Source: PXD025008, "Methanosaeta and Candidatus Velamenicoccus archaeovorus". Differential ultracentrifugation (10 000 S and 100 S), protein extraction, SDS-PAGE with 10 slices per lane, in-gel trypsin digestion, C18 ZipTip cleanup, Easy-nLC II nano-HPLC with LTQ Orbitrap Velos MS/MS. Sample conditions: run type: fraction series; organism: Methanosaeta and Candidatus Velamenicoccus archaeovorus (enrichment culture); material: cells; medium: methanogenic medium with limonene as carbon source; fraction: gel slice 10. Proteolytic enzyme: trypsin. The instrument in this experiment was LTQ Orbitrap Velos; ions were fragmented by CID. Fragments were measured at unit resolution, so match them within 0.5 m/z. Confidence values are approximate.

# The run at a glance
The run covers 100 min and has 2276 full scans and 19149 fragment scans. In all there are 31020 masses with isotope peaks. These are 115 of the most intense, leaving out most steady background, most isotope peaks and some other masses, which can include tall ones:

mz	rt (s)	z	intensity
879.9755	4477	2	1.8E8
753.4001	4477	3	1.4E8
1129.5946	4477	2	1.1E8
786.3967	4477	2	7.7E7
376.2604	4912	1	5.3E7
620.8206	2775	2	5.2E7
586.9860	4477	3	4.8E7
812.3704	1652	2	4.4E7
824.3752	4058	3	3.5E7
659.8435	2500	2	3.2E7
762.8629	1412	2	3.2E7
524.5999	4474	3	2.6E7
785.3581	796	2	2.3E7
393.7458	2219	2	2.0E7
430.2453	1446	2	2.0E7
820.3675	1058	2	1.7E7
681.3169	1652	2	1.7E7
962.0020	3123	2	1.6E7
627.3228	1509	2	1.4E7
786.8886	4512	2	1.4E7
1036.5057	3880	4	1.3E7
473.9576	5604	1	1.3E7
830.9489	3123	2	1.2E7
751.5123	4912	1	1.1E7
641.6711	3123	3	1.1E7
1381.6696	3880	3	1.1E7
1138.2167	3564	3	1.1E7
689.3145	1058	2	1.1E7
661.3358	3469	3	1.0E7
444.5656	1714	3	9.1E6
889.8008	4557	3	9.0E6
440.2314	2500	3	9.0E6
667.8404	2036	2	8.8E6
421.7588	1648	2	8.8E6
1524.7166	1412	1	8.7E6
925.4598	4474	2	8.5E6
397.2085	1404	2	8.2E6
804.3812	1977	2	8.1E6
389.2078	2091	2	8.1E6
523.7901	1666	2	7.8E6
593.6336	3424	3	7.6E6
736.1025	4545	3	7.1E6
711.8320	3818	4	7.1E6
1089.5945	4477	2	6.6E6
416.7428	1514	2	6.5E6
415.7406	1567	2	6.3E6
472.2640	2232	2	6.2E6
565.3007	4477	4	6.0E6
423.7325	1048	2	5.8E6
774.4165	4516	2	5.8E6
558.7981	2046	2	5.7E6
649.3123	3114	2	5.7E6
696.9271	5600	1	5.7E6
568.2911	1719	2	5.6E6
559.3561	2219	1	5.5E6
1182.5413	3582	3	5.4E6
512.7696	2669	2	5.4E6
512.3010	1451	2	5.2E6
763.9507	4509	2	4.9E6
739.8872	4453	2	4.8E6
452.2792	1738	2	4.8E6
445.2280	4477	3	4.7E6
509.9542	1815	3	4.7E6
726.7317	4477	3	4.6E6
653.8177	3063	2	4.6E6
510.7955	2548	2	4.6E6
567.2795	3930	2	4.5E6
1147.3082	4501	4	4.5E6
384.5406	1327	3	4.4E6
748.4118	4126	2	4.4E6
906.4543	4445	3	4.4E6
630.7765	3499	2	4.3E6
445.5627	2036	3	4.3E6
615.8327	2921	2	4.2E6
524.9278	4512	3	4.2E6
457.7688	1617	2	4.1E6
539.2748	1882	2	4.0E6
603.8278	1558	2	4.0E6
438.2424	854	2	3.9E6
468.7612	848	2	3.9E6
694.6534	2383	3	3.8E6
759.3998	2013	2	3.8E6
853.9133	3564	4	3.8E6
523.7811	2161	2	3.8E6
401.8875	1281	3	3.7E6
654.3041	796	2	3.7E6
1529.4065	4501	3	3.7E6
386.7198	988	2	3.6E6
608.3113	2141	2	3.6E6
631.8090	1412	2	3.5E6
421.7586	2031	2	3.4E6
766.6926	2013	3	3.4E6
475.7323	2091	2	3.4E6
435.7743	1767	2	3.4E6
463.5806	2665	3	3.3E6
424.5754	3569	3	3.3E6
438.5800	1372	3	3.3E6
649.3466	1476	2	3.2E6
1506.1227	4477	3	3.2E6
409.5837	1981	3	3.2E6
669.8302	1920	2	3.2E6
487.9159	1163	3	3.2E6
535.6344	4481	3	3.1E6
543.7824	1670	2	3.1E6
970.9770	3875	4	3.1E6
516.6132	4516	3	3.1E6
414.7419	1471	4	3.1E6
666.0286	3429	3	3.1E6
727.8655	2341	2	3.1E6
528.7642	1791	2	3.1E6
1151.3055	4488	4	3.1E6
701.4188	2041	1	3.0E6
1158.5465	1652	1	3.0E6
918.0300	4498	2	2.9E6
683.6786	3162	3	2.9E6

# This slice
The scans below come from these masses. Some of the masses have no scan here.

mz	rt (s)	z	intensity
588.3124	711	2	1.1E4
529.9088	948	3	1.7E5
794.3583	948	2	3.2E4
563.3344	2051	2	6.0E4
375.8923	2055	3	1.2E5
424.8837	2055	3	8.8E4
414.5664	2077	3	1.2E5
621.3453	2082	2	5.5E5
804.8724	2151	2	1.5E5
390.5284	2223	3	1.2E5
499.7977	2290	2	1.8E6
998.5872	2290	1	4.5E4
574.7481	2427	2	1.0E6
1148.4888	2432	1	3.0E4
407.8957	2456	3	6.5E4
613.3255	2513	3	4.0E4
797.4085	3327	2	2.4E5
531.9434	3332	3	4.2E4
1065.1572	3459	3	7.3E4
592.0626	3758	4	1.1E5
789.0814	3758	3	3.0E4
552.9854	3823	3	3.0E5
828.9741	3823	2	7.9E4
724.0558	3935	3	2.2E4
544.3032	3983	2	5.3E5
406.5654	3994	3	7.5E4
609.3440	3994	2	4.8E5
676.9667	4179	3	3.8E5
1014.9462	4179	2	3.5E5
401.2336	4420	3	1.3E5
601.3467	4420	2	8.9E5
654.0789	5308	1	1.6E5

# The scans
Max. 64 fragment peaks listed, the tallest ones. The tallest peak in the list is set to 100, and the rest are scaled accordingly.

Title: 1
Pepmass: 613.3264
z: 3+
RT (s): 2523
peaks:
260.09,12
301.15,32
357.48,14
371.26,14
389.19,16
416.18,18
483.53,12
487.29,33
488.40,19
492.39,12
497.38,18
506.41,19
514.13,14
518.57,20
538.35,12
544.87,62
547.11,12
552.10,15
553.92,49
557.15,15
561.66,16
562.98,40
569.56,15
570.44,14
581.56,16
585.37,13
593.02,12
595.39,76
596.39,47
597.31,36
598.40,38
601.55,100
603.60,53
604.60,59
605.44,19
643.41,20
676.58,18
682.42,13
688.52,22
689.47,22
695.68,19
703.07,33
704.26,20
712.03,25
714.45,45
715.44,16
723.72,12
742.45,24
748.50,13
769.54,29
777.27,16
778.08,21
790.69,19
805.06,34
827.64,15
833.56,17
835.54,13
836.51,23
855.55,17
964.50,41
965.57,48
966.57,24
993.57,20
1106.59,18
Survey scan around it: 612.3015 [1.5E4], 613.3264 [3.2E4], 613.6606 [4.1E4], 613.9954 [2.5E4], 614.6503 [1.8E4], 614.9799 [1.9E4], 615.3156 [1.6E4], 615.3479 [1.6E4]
Assignment: EEGERVPLTIVQADPGK
Confidence: 0.99
Runners-up: none
Fragment annotation:
m/z 301.15: y3
m/z 416.18: y4
m/z 487.29: y5
m/z 506.41: b9^2
m/z 553.92: b10-18^2
m/z 562.98: b10^2
m/z 601.55: b5
m/z 603.60: b11-18^2
m/z 676.58: b12^2
m/z 682.42: b6-18
m/z 703.07: b13-18^2
m/z 712.03: b13^2
m/z 714.45: y7
m/z 715.44: y7 M+1
m/z 769.54: b14^2
m/z 790.69: y15^2
m/z 827.64: y8
m/z 993.57: b9-18

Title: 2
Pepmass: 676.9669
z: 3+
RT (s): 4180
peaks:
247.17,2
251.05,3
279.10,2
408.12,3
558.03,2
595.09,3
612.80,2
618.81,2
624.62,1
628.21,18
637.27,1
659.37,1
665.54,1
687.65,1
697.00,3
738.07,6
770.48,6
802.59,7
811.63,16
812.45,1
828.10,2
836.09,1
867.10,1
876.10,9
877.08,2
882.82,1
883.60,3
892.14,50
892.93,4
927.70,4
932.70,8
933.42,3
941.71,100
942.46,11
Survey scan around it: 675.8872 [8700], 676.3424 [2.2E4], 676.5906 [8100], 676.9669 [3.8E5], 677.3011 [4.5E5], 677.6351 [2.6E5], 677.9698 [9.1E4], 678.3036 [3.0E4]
Assignment: DYEPLYHPDYVFDQVE
Confidence: 0.99
Runners-up: none
Fragment annotation:
m/z 251.05: a2
m/z 408.12: b3
m/z 697.00: b11^2
m/z 770.48: b12^2
m/z 802.59: y13-18^2
m/z 811.63: y13^2
m/z 828.10: b13^2
m/z 876.10: y14^2
m/z 892.14: b14^2
m/z 941.71: b15^2

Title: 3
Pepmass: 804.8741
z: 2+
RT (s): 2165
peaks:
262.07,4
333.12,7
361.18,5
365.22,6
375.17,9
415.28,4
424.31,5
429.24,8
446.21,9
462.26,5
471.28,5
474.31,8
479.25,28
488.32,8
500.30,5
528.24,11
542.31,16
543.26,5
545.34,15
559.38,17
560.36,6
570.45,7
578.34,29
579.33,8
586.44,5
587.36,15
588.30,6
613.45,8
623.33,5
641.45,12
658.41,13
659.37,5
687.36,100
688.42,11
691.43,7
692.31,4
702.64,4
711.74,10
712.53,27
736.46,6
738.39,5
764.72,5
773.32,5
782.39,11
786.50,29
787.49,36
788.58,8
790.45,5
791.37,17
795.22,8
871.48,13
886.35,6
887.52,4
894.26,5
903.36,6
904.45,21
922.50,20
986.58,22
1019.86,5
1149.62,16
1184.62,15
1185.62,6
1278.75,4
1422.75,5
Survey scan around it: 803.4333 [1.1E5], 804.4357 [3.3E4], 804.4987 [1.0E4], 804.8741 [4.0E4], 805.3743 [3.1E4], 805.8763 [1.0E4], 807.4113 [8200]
Assignment: unidentified

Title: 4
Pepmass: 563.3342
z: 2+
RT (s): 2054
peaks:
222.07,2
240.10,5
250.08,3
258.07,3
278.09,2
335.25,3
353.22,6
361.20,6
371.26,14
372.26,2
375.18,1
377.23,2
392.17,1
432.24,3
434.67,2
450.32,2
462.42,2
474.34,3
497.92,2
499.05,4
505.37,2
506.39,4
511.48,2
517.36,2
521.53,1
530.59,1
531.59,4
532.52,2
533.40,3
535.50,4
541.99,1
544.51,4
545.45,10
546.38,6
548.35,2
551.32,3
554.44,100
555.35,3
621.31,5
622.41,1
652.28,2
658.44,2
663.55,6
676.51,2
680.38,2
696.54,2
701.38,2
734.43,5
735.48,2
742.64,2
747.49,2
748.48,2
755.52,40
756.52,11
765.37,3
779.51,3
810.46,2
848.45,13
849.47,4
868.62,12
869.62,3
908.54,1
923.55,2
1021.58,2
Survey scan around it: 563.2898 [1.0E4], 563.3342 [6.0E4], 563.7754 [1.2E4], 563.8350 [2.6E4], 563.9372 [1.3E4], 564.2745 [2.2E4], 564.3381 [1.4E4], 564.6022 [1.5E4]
Assignment: EKLPLLAGER
Confidence: 0.98
Runners-up: none
Fragment annotation:
m/z 240.10: b2-18
m/z 258.07: b2
m/z 353.22: b3-18
m/z 361.20: y3
m/z 371.26: b3
m/z 372.26: b3 M+1
m/z 432.24: y4
m/z 450.32: b4-18
m/z 545.45: y5
m/z 554.44: precursor-18^2
m/z 658.44: y6
m/z 747.49: b7-18
m/z 755.52: y7
m/z 756.52: y7 M+1
m/z 765.37: b7
m/z 868.62: y8
m/z 869.62: y8 M+1
m/z 923.55: a9

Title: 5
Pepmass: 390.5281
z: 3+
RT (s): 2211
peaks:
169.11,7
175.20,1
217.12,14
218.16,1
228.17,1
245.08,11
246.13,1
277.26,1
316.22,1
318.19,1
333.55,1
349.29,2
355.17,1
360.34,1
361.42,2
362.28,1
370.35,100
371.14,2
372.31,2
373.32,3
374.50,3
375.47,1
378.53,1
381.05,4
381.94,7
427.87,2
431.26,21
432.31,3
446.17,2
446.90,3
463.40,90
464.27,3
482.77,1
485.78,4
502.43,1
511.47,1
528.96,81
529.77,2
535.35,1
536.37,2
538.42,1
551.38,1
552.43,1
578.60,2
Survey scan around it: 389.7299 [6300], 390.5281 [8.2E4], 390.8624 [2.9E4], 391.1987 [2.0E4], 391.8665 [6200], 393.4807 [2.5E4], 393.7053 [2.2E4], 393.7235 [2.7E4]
Assignment: IMADFKDAMK
Confidence: 0.99
Runners-up: none
Fragment annotation:
m/z 217.12: a2
m/z 245.08: b2
m/z 370.35: y6^2
m/z 431.26: b4
m/z 432.31: b4 M+1
m/z 446.17: y4-18
m/z 446.90: b8^2
m/z 463.40: y8^2
m/z 528.96: y9^2

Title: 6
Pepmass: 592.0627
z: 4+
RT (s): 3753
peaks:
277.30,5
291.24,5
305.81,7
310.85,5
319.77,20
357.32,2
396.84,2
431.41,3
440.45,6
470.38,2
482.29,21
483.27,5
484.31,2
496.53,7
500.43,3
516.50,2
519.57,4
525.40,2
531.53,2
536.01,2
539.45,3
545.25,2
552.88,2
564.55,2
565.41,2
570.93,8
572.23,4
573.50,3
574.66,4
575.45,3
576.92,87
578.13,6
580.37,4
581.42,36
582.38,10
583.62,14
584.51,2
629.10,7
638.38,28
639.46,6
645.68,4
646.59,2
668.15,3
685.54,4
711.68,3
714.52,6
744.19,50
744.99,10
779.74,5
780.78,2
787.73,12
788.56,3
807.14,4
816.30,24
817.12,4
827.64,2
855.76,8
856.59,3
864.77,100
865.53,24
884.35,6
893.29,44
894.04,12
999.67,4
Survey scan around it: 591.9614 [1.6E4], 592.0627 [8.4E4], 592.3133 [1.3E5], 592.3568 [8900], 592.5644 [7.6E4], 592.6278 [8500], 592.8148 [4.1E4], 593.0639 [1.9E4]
Assignment: RGPGGGVGPGSPVEMLADRLDLSK
Confidence: 0.99
Runners-up: none
Fragment annotation:
m/z 319.77: b8^2
m/z 482.29: b6
m/z 483.27: b6 M+1
m/z 576.92: y16^3
m/z 581.42: b7
m/z 582.38: b7 M+1
m/z 638.38: b8
m/z 639.46: b8 M+1
m/z 744.19: y13^2
m/z 787.73: y14^2
m/z 816.30: y15^2
m/z 864.77: y16^2
m/z 893.29: y17^2
m/z 999.67: y20^2

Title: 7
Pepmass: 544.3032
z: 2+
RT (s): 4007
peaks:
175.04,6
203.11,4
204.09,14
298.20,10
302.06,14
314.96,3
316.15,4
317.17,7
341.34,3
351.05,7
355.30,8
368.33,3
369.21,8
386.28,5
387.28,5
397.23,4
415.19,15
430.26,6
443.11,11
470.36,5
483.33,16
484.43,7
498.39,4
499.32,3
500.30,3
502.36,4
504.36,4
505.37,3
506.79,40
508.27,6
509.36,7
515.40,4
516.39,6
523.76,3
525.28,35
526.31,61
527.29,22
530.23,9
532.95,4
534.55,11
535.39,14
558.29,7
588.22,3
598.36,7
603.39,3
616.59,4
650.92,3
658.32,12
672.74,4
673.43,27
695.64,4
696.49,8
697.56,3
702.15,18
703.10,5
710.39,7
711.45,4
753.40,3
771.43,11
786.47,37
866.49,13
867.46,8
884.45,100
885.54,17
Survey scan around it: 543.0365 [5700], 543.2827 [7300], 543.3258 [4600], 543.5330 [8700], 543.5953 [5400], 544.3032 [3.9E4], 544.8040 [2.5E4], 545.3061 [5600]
Assignment: SDVLDQLLKG
Confidence: 0.99
Runners-up: none
Fragment annotation:
m/z 175.04: a2
m/z 203.11: b2
m/z 204.09: y2
m/z 302.06: b3
m/z 317.17: y3
m/z 397.23: b4-18
m/z 415.19: b4
m/z 430.26: y4
m/z 506.79: b9^2
m/z 530.23: b5
m/z 535.39: precursor-18^2
m/z 558.29: y5
m/z 658.32: b6
m/z 673.43: y6
m/z 753.40: b7-18
m/z 771.43: b7
m/z 786.47: y7
m/z 866.49: b8-18
m/z 884.45: b8
m/z 885.54: y8

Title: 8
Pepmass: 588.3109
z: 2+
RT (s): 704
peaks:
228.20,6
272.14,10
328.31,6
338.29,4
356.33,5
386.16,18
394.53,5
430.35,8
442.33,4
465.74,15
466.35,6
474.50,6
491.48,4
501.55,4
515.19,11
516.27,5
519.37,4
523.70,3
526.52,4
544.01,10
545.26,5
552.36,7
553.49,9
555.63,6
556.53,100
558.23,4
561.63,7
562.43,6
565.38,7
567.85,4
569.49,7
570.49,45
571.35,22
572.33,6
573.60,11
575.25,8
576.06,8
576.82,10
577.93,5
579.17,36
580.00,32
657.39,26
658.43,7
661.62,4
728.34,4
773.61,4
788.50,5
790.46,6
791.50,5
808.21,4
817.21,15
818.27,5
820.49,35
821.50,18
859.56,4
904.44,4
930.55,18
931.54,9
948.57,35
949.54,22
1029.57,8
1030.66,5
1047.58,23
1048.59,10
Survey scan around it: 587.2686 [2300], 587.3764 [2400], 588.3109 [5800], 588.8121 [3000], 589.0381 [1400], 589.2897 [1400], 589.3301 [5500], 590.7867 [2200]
Assignment: KVQYAAENPR
Confidence: 0.99
Runners-up: none
Fragment annotation:
m/z 228.20: b2
m/z 272.14: y2
m/z 328.31: a3
m/z 338.29: b3-18
m/z 356.33: b3
m/z 386.16: y3
m/z 465.74: y8-18^2
m/z 491.48: a4
m/z 515.19: y4
m/z 516.27: y4 M+1
m/z 519.37: b4
m/z 579.17: precursor-18^2
m/z 657.39: y6
m/z 658.43: y6 M+1
m/z 790.46: b7
m/z 820.49: y7
m/z 821.50: y7 M+1
m/z 904.44: b8
m/z 930.55: y8-18
m/z 931.54: y8-18 M+1
m/z 948.57: y8
m/z 949.54: y8 M+1
m/z 1029.57: y9-18
m/z 1047.58: y9
m/z 1048.59: y9 M+1

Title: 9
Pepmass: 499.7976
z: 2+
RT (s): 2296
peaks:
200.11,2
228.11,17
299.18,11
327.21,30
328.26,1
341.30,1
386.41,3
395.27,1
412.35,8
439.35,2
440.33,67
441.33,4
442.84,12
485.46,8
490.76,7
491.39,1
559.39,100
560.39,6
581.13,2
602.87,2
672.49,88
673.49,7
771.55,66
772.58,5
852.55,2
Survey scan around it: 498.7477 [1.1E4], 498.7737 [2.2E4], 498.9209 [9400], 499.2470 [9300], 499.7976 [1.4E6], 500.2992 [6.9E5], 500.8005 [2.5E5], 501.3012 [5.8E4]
Assignment: GGIVLPDTVK
Confidence: 0.99
Runners-up: none
Fragment annotation:
m/z 200.11: a3
m/z 228.11: b3
m/z 299.18: a4
m/z 327.21: b4
m/z 386.41: y7^2
m/z 412.35: a5
m/z 440.33: b5
m/z 441.33: b5 M+1
m/z 442.84: y8^2
m/z 490.76: precursor-18^2
m/z 559.39: y5
m/z 560.39: y5 M+1
m/z 672.49: y6
m/z 673.49: y6 M+1
m/z 771.55: y7
m/z 772.58: y7 M+1
m/z 852.55: b9

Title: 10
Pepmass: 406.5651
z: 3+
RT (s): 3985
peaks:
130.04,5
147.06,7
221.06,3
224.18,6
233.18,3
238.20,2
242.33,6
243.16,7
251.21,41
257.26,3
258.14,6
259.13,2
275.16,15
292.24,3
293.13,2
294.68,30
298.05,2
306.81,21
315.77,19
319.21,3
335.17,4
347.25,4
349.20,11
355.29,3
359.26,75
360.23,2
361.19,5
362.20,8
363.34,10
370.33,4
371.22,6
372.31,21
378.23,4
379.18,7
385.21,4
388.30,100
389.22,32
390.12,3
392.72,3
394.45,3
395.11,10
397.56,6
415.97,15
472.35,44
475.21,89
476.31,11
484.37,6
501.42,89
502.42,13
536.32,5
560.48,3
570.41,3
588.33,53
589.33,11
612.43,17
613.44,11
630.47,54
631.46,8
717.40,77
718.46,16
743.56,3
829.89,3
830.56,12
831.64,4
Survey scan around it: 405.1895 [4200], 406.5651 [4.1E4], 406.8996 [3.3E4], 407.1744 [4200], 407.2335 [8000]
Assignment: M[Oxidation]DVILELLQK
Confidence: 0.99
Runners-up: none
Fragment annotation:
m/z 147.06: y1
m/z 251.21: y4^2
m/z 258.14: y2-17
m/z 275.16: y2
m/z 294.68: b5^2
m/z 306.81: y5-18^2
m/z 315.77: y5^2
m/z 359.26: b6^2
m/z 362.20: b3
m/z 363.34: y6-18^2
m/z 370.33: y3-18
m/z 372.31: y6^2
m/z 388.30: y3
m/z 389.22: y3 M+1
m/z 415.97: b7^2
m/z 472.35: b8^2
m/z 475.21: b4
m/z 476.31: b4 M+1
m/z 484.37: y4-17
m/z 501.42: y4
m/z 502.42: y4 M+1
m/z 588.33: b5
m/z 589.33: b5 M+1
m/z 612.43: y5-18
m/z 630.47: y5
m/z 631.46: y5 M+1
m/z 717.40: b6
m/z 718.46: b6 M+1
m/z 743.56: y6
m/z 830.56: b7
m/z 831.64: b7 M+1

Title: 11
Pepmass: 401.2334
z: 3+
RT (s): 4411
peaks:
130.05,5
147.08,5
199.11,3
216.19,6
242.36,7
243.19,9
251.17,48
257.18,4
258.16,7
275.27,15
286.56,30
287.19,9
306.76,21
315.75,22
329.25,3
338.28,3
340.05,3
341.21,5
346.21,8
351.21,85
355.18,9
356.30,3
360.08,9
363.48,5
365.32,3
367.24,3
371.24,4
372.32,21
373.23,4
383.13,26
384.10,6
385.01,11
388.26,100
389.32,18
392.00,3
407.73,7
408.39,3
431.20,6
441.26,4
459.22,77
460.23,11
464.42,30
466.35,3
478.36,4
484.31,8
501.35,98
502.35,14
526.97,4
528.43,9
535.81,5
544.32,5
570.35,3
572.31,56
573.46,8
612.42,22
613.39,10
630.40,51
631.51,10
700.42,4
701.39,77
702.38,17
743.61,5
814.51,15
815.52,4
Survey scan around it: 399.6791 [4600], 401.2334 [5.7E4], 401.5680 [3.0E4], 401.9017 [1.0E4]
Relative to scan 10, this peptide measures about 16.00 Da lighter. Recurring here: scan 10's y2, y3, y4, y4^2, y5, y5^2, y6 and y6^2. Moved by the same mass, divided by the ion's charge: scan 10's b3 to 346.21, b4 to 459.22, b5 to 572.31, b5^2 to 286.56, b6 to 701.39.
Assignment: MDVILELLQK
Confidence: 0.99
Runners-up: none
Fragment annotation:
m/z 130.05: y1-17
m/z 147.08: y1
m/z 251.17: y4^2
m/z 257.18: y2-18
m/z 258.16: y2-17
m/z 275.27: y2
m/z 286.56: b5^2
m/z 306.76: y5-18^2
m/z 315.75: y5^2
m/z 346.21: b3
m/z 351.21: b6^2
m/z 371.24: y3-17
m/z 372.32: y6^2
m/z 388.26: y3
m/z 389.32: y3 M+1
m/z 407.73: b7^2
m/z 441.26: b4-18
m/z 459.22: b4
m/z 460.23: b4 M+1
m/z 464.42: b8^2
m/z 478.36: y8^2
m/z 484.31: y4-17
m/z 501.35: y4
m/z 502.35: y4 M+1
m/z 528.43: b9^2
m/z 535.81: y9^2
m/z 572.31: b5
m/z 573.46: b5 M+1
m/z 612.42: y5-18
m/z 613.39: y5-18 M+1
m/z 630.40: y5
m/z 631.51: y5 M+1
m/z 701.39: b6
m/z 702.38: b6 M+1
m/z 743.61: y6
m/z 814.51: b7
m/z 815.52: b7 M+1

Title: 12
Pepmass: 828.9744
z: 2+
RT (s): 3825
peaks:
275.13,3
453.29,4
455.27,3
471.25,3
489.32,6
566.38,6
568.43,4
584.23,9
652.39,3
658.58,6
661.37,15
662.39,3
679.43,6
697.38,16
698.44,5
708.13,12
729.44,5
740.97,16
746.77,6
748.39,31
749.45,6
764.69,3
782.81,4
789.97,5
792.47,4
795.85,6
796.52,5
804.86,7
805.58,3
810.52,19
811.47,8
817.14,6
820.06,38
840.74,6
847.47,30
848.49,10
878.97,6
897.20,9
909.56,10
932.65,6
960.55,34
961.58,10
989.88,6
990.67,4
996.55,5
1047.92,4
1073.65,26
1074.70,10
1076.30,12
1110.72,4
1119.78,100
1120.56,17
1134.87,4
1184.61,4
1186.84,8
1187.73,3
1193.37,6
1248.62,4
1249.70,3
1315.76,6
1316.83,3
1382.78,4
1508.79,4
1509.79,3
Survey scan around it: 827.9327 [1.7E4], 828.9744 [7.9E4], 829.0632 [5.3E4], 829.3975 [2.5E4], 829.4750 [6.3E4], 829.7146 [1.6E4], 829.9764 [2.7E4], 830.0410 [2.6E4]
Assignment: ELVELLIVSGDVDKK
Confidence: 0.99
Runners-up: none
Fragment annotation:
m/z 275.13: y2
m/z 453.29: b4-18
m/z 471.25: b4
m/z 489.32: y4
m/z 566.38: b5-18
m/z 584.23: b5
m/z 658.58: y12^2
m/z 661.37: y6
m/z 662.39: y6 M+1
m/z 679.43: b6-18
m/z 697.38: b6
m/z 698.44: b6 M+1
m/z 708.13: y13^2
m/z 748.39: y7
m/z 749.45: y7 M+1
m/z 764.69: y14^2
m/z 792.47: b7-18
m/z 810.52: b7
m/z 811.47: b7 M+1
m/z 820.06: precursor-18^2
m/z 847.47: y8
m/z 848.49: y8 M+1
m/z 909.56: b8
m/z 960.55: y9
m/z 961.58: y9 M+1
m/z 996.55: b9
m/z 1073.65: y10
m/z 1074.70: y10 M+1
m/z 1186.84: y11
m/z 1187.73: y11 M+1
m/z 1315.76: y12
m/z 1316.83: y12 M+1
m/z 1382.78: b13

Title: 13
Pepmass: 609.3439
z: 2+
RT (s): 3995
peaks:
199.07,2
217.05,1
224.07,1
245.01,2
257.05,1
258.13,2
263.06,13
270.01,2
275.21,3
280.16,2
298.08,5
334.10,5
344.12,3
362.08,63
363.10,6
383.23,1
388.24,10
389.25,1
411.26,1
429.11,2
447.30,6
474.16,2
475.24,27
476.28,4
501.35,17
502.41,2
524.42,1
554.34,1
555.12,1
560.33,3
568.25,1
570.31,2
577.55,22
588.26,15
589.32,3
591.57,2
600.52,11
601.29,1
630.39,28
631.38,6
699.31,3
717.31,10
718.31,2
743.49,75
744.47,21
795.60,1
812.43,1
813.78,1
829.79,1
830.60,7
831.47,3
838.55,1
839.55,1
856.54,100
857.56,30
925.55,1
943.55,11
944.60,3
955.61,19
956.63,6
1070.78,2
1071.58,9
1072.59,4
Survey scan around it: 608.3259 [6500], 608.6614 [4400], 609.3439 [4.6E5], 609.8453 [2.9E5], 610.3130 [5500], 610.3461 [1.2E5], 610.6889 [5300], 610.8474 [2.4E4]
The same neutral mass as scan 10, in a different charge state and at about the same time. Shared peaks include that scan's b4, b5, b6, y2, y3, y4, y5 and y6.
Assignment: M[Oxidation]DVILELLQK
Confidence: 0.99
Runners-up: none
Fragment annotation:
m/z 263.06: b2
m/z 275.21: y2
m/z 334.10: a3
m/z 344.12: b3-18
m/z 362.08: b3
m/z 363.10: b3 M+1
m/z 388.24: y3
m/z 389.25: y3 M+1
m/z 447.30: a4
m/z 475.24: b4
m/z 476.28: b4 M+1
m/z 501.35: y4
m/z 502.41: y4 M+1
m/z 560.33: a5
m/z 570.31: b5-18
m/z 588.26: b5
m/z 589.32: b5 M+1
m/z 600.52: precursor-18^2
m/z 630.39: y5
m/z 631.38: y5 M+1
m/z 699.31: b6-18
m/z 717.31: b6
m/z 718.31: b6 M+1
m/z 743.49: y6
m/z 744.47: y6 M+1
m/z 856.54: y7
m/z 857.56: y7 M+1
m/z 943.55: b8
m/z 944.60: b8 M+1
m/z 955.61: y8
m/z 956.63: y8 M+1
m/z 1070.78: y9
m/z 1071.58: b9
m/z 1072.59: b9 M+1

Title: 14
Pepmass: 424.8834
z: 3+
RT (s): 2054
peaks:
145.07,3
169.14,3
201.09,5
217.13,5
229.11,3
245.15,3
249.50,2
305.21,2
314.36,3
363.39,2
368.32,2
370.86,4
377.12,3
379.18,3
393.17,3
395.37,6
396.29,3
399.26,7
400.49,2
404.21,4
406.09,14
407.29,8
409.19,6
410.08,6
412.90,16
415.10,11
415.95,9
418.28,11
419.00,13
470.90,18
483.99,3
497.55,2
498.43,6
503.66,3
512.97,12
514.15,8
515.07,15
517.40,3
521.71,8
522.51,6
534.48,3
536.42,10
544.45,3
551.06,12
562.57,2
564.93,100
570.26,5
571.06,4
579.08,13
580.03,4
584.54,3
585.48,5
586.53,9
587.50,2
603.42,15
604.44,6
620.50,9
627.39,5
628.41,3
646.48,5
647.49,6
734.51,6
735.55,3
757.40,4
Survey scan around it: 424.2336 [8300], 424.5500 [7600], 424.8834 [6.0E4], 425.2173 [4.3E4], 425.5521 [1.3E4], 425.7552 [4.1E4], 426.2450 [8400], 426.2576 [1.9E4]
Assignment: GSGMSILEVSHR
Confidence: 0.99
Runners-up: none
Fragment annotation:
m/z 145.07: b2
m/z 399.26: y3
m/z 406.09: y11^3
m/z 418.28: y7-18^2
m/z 470.90: y8^2
m/z 536.42: y9^2
m/z 564.93: y10^2
m/z 627.39: y5

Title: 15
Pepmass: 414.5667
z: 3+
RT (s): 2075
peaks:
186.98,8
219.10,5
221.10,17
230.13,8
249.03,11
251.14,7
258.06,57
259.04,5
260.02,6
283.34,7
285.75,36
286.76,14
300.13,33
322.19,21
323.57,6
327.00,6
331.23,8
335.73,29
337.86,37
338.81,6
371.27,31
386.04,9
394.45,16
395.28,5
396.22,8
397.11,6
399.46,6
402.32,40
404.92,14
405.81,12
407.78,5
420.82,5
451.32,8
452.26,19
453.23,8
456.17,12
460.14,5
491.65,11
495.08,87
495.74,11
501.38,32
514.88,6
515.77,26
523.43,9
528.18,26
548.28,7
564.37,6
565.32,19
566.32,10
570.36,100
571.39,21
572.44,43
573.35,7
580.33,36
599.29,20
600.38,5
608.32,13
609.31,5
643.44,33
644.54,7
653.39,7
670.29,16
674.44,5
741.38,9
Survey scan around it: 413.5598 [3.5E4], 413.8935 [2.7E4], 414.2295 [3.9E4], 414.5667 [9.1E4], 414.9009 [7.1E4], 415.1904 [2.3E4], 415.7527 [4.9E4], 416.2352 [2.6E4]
Assignment: VNANEAAAVAALK
Confidence: 0.99
Runners-up: none
Fragment annotation:
m/z 300.13: b6^2
m/z 322.19: y7^2
m/z 331.23: y3
m/z 335.73: b7^2
m/z 371.27: b8^2
m/z 402.32: y4
m/z 420.82: b9^2
m/z 456.17: b10^2
m/z 501.38: y5
m/z 514.88: y11^2
m/z 528.18: b5
m/z 548.28: b12^2
m/z 572.44: y6
m/z 573.35: y6 M+1
m/z 599.29: b6
m/z 600.38: b6 M+1
m/z 643.44: y7
m/z 644.54: y7 M+1
m/z 670.29: b7
m/z 741.38: b8

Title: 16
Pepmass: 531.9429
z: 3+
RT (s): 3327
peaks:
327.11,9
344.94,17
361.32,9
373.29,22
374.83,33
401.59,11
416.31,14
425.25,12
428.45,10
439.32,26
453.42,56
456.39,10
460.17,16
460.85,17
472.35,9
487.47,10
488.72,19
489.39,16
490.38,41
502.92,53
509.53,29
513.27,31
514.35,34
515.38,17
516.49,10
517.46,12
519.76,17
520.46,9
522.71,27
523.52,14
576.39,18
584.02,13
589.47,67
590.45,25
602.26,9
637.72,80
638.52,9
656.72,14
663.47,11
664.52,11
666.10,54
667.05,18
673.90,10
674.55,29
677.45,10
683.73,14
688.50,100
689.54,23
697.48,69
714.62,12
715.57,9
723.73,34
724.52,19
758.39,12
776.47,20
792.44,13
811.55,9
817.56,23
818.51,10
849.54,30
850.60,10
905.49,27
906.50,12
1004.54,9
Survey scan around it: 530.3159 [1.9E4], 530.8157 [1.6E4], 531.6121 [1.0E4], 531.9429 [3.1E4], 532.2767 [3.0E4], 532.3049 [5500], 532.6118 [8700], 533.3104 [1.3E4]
Assignment: FDERDIEVVETLK picked at isotope +1
Confidence: 0.99
Runners-up: none
Fragment annotation:
m/z 344.94: y6^2
m/z 361.32: y3
m/z 453.42: b7^2
m/z 472.35: y4-18
m/z 490.38: y4
m/z 502.92: b8^2
m/z 589.47: y5
m/z 590.45: y5 M+1
m/z 666.10: y11^2
m/z 688.50: y6
m/z 689.54: y6 M+1
m/z 723.73: y12^2
m/z 758.39: b6-18
m/z 776.47: b6
m/z 817.56: y7
m/z 818.51: y7 M+1
m/z 905.49: b7
m/z 906.50: b7 M+1
m/z 1004.54: b8

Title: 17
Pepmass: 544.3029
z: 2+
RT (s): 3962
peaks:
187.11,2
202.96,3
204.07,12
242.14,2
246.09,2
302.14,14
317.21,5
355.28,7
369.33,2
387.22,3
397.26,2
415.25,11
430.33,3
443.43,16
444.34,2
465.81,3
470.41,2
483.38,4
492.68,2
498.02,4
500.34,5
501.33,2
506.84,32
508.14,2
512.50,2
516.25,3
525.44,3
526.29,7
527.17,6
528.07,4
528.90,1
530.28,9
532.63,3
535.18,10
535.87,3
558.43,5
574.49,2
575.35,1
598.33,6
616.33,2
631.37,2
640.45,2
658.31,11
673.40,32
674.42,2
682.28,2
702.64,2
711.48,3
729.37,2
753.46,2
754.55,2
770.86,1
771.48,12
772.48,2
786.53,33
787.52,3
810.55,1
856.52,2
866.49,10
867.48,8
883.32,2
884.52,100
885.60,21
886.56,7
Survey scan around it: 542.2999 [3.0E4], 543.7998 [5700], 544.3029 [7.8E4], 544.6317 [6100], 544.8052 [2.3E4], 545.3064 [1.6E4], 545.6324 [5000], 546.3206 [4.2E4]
Same precursor as scan 7. The peaks in common include that scan's b9^2, y2, y3, y4, y5, y6, y7 and y8.
Assignment: SDVLDQLLKG
Confidence: 0.99
Runners-up: none
Fragment annotation:
m/z 202.96: b2
m/z 204.07: y2
m/z 302.14: b3
m/z 317.21: y3
m/z 387.22: a4
m/z 415.25: b4
m/z 430.33: y4
m/z 443.43: y8^2
m/z 506.84: b9^2
m/z 530.28: b5
m/z 535.18: precursor-18^2
m/z 558.43: y5
m/z 658.31: b6
m/z 673.40: y6
m/z 674.42: y6 M+1
m/z 753.46: b7-18
m/z 771.48: b7
m/z 772.48: b7 M+1
m/z 786.53: y7
m/z 787.52: y7 M+1
m/z 856.52: a8
m/z 866.49: b8-18
m/z 884.52: b8
m/z 885.60: y8
m/z 886.56: y8 M+1

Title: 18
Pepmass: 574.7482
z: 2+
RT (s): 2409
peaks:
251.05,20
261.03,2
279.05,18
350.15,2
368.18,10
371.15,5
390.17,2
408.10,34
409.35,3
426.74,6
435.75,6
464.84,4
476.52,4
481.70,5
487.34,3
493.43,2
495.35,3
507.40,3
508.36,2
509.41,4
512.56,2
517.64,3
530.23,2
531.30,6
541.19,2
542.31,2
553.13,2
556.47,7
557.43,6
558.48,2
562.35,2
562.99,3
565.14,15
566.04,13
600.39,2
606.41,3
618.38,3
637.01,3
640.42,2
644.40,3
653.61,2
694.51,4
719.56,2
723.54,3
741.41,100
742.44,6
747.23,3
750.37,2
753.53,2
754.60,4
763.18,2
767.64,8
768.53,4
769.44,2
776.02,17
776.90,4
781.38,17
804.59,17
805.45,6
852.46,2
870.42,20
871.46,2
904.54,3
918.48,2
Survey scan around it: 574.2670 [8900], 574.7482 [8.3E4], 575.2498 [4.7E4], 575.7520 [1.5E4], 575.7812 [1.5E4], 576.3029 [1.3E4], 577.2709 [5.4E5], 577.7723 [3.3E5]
Assignment: DYEPLYHPD
Confidence: 0.99
Runners-up: none
Fragment annotation:
m/z 251.05: a2
m/z 279.05: b2
m/z 368.18: y3
m/z 390.17: b3-18
m/z 408.10: b3
m/z 435.75: y7^2
m/z 531.30: y4
m/z 618.38: b5
m/z 644.40: y5
m/z 741.41: y6
m/z 742.44: y6 M+1
m/z 781.38: b6
m/z 852.46: y7-18
m/z 870.42: y7
m/z 871.46: y7 M+1
m/z 918.48: b7

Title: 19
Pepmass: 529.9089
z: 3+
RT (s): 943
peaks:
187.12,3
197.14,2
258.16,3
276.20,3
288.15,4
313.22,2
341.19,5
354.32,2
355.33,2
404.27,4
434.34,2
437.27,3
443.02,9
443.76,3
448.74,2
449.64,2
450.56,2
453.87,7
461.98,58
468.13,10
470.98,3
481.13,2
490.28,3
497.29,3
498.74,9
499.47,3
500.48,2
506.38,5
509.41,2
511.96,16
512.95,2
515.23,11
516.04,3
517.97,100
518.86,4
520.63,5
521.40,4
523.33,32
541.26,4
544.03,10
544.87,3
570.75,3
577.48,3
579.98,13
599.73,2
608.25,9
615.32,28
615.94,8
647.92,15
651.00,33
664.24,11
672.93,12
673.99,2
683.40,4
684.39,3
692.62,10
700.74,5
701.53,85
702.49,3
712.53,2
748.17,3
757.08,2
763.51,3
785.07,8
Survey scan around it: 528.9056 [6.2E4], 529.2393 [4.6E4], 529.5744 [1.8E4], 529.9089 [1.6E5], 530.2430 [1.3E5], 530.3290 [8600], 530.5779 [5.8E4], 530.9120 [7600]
Assignment: GETAAEEHVSTAEEK
Confidence: 0.99
Runners-up: none
Fragment annotation:
m/z 187.12: b2
m/z 258.16: y2-18
m/z 276.20: y2
m/z 288.15: b3
m/z 341.19: b4-18
m/z 468.13: y13^3
m/z 515.23: y9^2
m/z 541.26: b6-18
m/z 579.98: y10^2
m/z 615.32: y11^2
m/z 647.92: b13-18^2
m/z 651.00: y12^2
m/z 664.24: y6
m/z 701.53: y13^2
m/z 763.51: y7

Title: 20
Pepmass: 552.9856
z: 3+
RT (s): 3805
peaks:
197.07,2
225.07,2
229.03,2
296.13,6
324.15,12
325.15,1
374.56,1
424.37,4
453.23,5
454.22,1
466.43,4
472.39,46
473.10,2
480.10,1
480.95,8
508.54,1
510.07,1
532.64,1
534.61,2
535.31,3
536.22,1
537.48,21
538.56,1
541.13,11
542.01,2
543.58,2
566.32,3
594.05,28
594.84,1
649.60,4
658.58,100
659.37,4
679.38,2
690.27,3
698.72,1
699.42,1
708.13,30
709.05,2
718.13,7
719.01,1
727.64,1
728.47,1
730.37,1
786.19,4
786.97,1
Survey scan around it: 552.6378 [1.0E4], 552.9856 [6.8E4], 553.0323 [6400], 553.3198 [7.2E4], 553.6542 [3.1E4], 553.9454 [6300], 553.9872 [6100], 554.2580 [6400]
Assignment: ELVELLIVSGDVDKK
Confidence: 0.99
Runners-up: none
Fragment annotation:
m/z 225.07: b2-18
m/z 324.15: b3-18
m/z 424.37: y8^2
m/z 453.23: b4-18
m/z 454.22: b4-18 M+1
m/z 480.95: y9^2
m/z 537.48: y10^2
m/z 566.32: b5-18
m/z 594.05: y11^2
m/z 649.60: y12-18^2
m/z 658.58: y12^2
m/z 679.38: b6-18
m/z 708.13: y13^2

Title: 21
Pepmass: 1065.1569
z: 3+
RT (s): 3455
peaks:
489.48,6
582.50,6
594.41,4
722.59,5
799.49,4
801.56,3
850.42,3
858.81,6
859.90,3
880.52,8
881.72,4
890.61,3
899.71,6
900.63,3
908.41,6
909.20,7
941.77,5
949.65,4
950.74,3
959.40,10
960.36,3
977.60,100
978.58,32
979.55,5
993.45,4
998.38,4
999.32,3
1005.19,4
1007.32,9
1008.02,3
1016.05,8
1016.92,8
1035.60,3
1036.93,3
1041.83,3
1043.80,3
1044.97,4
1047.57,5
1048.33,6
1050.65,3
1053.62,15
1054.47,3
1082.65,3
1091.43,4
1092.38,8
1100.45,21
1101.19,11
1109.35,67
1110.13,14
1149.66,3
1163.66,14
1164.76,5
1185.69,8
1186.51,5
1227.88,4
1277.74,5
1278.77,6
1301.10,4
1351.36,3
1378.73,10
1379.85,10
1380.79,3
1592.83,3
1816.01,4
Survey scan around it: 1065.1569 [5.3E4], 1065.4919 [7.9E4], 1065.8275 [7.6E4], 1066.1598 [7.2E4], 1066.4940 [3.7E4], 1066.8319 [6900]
Assignment: AFTGLHGN[Deamidated]GTLDSSGNADVTNWPGTGATGGGFR
Confidence: 0.75
Runners-up: none
Fragment annotation:
m/z 489.48: y11^2
m/z 582.50: y12^2
m/z 594.41: y6
m/z 722.59: y8
m/z 799.49: b8
m/z 801.56: b17^2
m/z 880.52: y10
m/z 881.72: y10 M+1
m/z 908.41: b19^2
m/z 977.60: y11
m/z 978.58: y11 M+1
m/z 1005.19: y21^2
m/z 1007.32: b21-18^2
m/z 1016.05: b21^2
m/z 1053.62: b11-17 or y22-18^2
m/z 1100.45: b22-18^2 or b22-17^2
m/z 1109.35: b22^2
m/z 1163.66: y12
m/z 1164.76: y12 M+1
m/z 1185.69: b12
m/z 1186.51: b12 M+1
m/z 1277.74: y13
m/z 1351.36: b28^2
m/z 1378.73: y14
m/z 1379.85: b29^2
m/z 1592.83: y16
m/z 1816.01: b19

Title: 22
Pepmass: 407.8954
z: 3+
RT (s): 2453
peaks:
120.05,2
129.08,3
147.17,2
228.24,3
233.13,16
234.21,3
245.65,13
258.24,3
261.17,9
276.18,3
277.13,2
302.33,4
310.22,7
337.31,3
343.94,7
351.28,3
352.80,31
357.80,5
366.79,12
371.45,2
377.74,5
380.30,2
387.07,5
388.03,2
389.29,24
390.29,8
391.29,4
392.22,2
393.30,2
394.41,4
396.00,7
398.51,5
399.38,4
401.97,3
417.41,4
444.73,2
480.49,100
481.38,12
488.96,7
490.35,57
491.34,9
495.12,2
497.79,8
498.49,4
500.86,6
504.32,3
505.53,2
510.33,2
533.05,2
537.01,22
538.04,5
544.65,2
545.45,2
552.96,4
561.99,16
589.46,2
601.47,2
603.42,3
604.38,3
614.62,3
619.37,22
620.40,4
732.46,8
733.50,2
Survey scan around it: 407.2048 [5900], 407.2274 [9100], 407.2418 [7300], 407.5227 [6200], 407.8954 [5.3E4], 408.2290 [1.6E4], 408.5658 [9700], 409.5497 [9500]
Assignment: VKFEDITLEK
Confidence: 0.99
Runners-up: none
Fragment annotation:
m/z 120.05: Imm-F
m/z 228.24: b2
m/z 245.65: y4^2
m/z 258.24: y2-18
m/z 276.18: y2
m/z 310.22: b5^2
m/z 366.79: b6^2
m/z 389.29: y3
m/z 390.29: y3 M+1
m/z 417.41: b7^2
m/z 490.35: y4
m/z 491.34: y4 M+1
m/z 497.79: y8^2
m/z 504.32: b4
m/z 561.99: y9^2
m/z 603.42: y5
m/z 619.37: b5
m/z 620.40: b5 M+1
m/z 732.46: b6
m/z 733.50: b6 M+1

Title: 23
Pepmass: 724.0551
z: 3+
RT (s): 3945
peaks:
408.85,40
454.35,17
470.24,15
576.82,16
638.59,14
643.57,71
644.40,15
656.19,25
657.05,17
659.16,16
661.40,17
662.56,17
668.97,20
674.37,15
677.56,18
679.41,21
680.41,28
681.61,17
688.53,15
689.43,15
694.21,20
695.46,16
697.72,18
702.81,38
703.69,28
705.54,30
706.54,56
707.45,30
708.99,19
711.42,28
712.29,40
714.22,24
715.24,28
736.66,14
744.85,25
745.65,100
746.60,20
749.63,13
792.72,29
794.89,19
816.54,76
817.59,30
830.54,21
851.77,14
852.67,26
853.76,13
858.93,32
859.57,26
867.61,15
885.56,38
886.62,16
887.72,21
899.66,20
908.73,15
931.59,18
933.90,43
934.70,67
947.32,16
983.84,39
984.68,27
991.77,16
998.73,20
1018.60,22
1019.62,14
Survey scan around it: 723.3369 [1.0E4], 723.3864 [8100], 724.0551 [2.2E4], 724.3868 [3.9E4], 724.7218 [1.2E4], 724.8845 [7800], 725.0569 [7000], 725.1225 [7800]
Assignment: AVALVSDAGTPGISDPGFNLIR
Confidence: 0.90
Runners-up: none
Fragment annotation:
m/z 408.85: y7^2
m/z 454.35: b5
m/z 576.82: b13^2
m/z 643.57: y12^2
m/z 694.21: y13^2
m/z 816.54: y7
m/z 817.59: y7 M+1
m/z 858.93: y17^2
m/z 885.56: b10 or b19^2
m/z 908.73: y18^2
m/z 931.59: y8
m/z 998.73: b21^2
m/z 1018.60: y9
m/z 1019.62: y9 M+1

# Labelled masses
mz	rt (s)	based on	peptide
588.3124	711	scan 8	KVQYAAENPR
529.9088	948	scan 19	GETAAEEHVSTAEEK
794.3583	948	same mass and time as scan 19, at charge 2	GETAAEEHVSTAEEK
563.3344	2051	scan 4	EKLPLLAGER
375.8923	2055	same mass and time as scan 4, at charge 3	EKLPLLAGER
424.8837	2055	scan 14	GSGMSILEVSHR
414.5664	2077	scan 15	VNANEAAAVAALK
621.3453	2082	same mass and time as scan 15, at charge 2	VNANEAAAVAALK
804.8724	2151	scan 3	not assigned
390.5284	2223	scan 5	IMADFKDAMK
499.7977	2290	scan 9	GGIVLPDTVK
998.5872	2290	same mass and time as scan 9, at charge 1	GGIVLPDTVK
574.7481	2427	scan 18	DYEPLYHPD
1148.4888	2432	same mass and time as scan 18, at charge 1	DYEPLYHPD
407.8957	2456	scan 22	VKFEDITLEK
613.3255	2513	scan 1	EEGERVPLTIVQADPGK
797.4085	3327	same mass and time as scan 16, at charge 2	FDERDIEVVETLK picked at isotope +1
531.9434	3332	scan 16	FDERDIEVVETLK picked at isotope +1
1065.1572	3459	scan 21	AFTGLHGN[Deamidated]GTLDSSGNADVTNWPGTGATGGGFR (uncertain)
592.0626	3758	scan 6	RGPGGGVGPGSPVEMLADRLDLSK
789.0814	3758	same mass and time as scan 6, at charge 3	RGPGGGVGPGSPVEMLADRLDLSK
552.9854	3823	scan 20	ELVELLIVSGDVDKK
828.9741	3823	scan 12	ELVELLIVSGDVDKK
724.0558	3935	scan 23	AVALVSDAGTPGISDPGFNLIR
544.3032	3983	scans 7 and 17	SDVLDQLLKG
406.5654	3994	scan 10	M[Oxidation]DVILELLQK
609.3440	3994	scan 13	M[Oxidation]DVILELLQK
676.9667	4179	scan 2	DYEPLYHPDYVFDQVE
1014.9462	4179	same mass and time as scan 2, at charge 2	DYEPLYHPDYVFDQVE
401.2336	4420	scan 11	MDVILELLQK
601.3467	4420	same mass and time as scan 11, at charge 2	MDVILELLQK
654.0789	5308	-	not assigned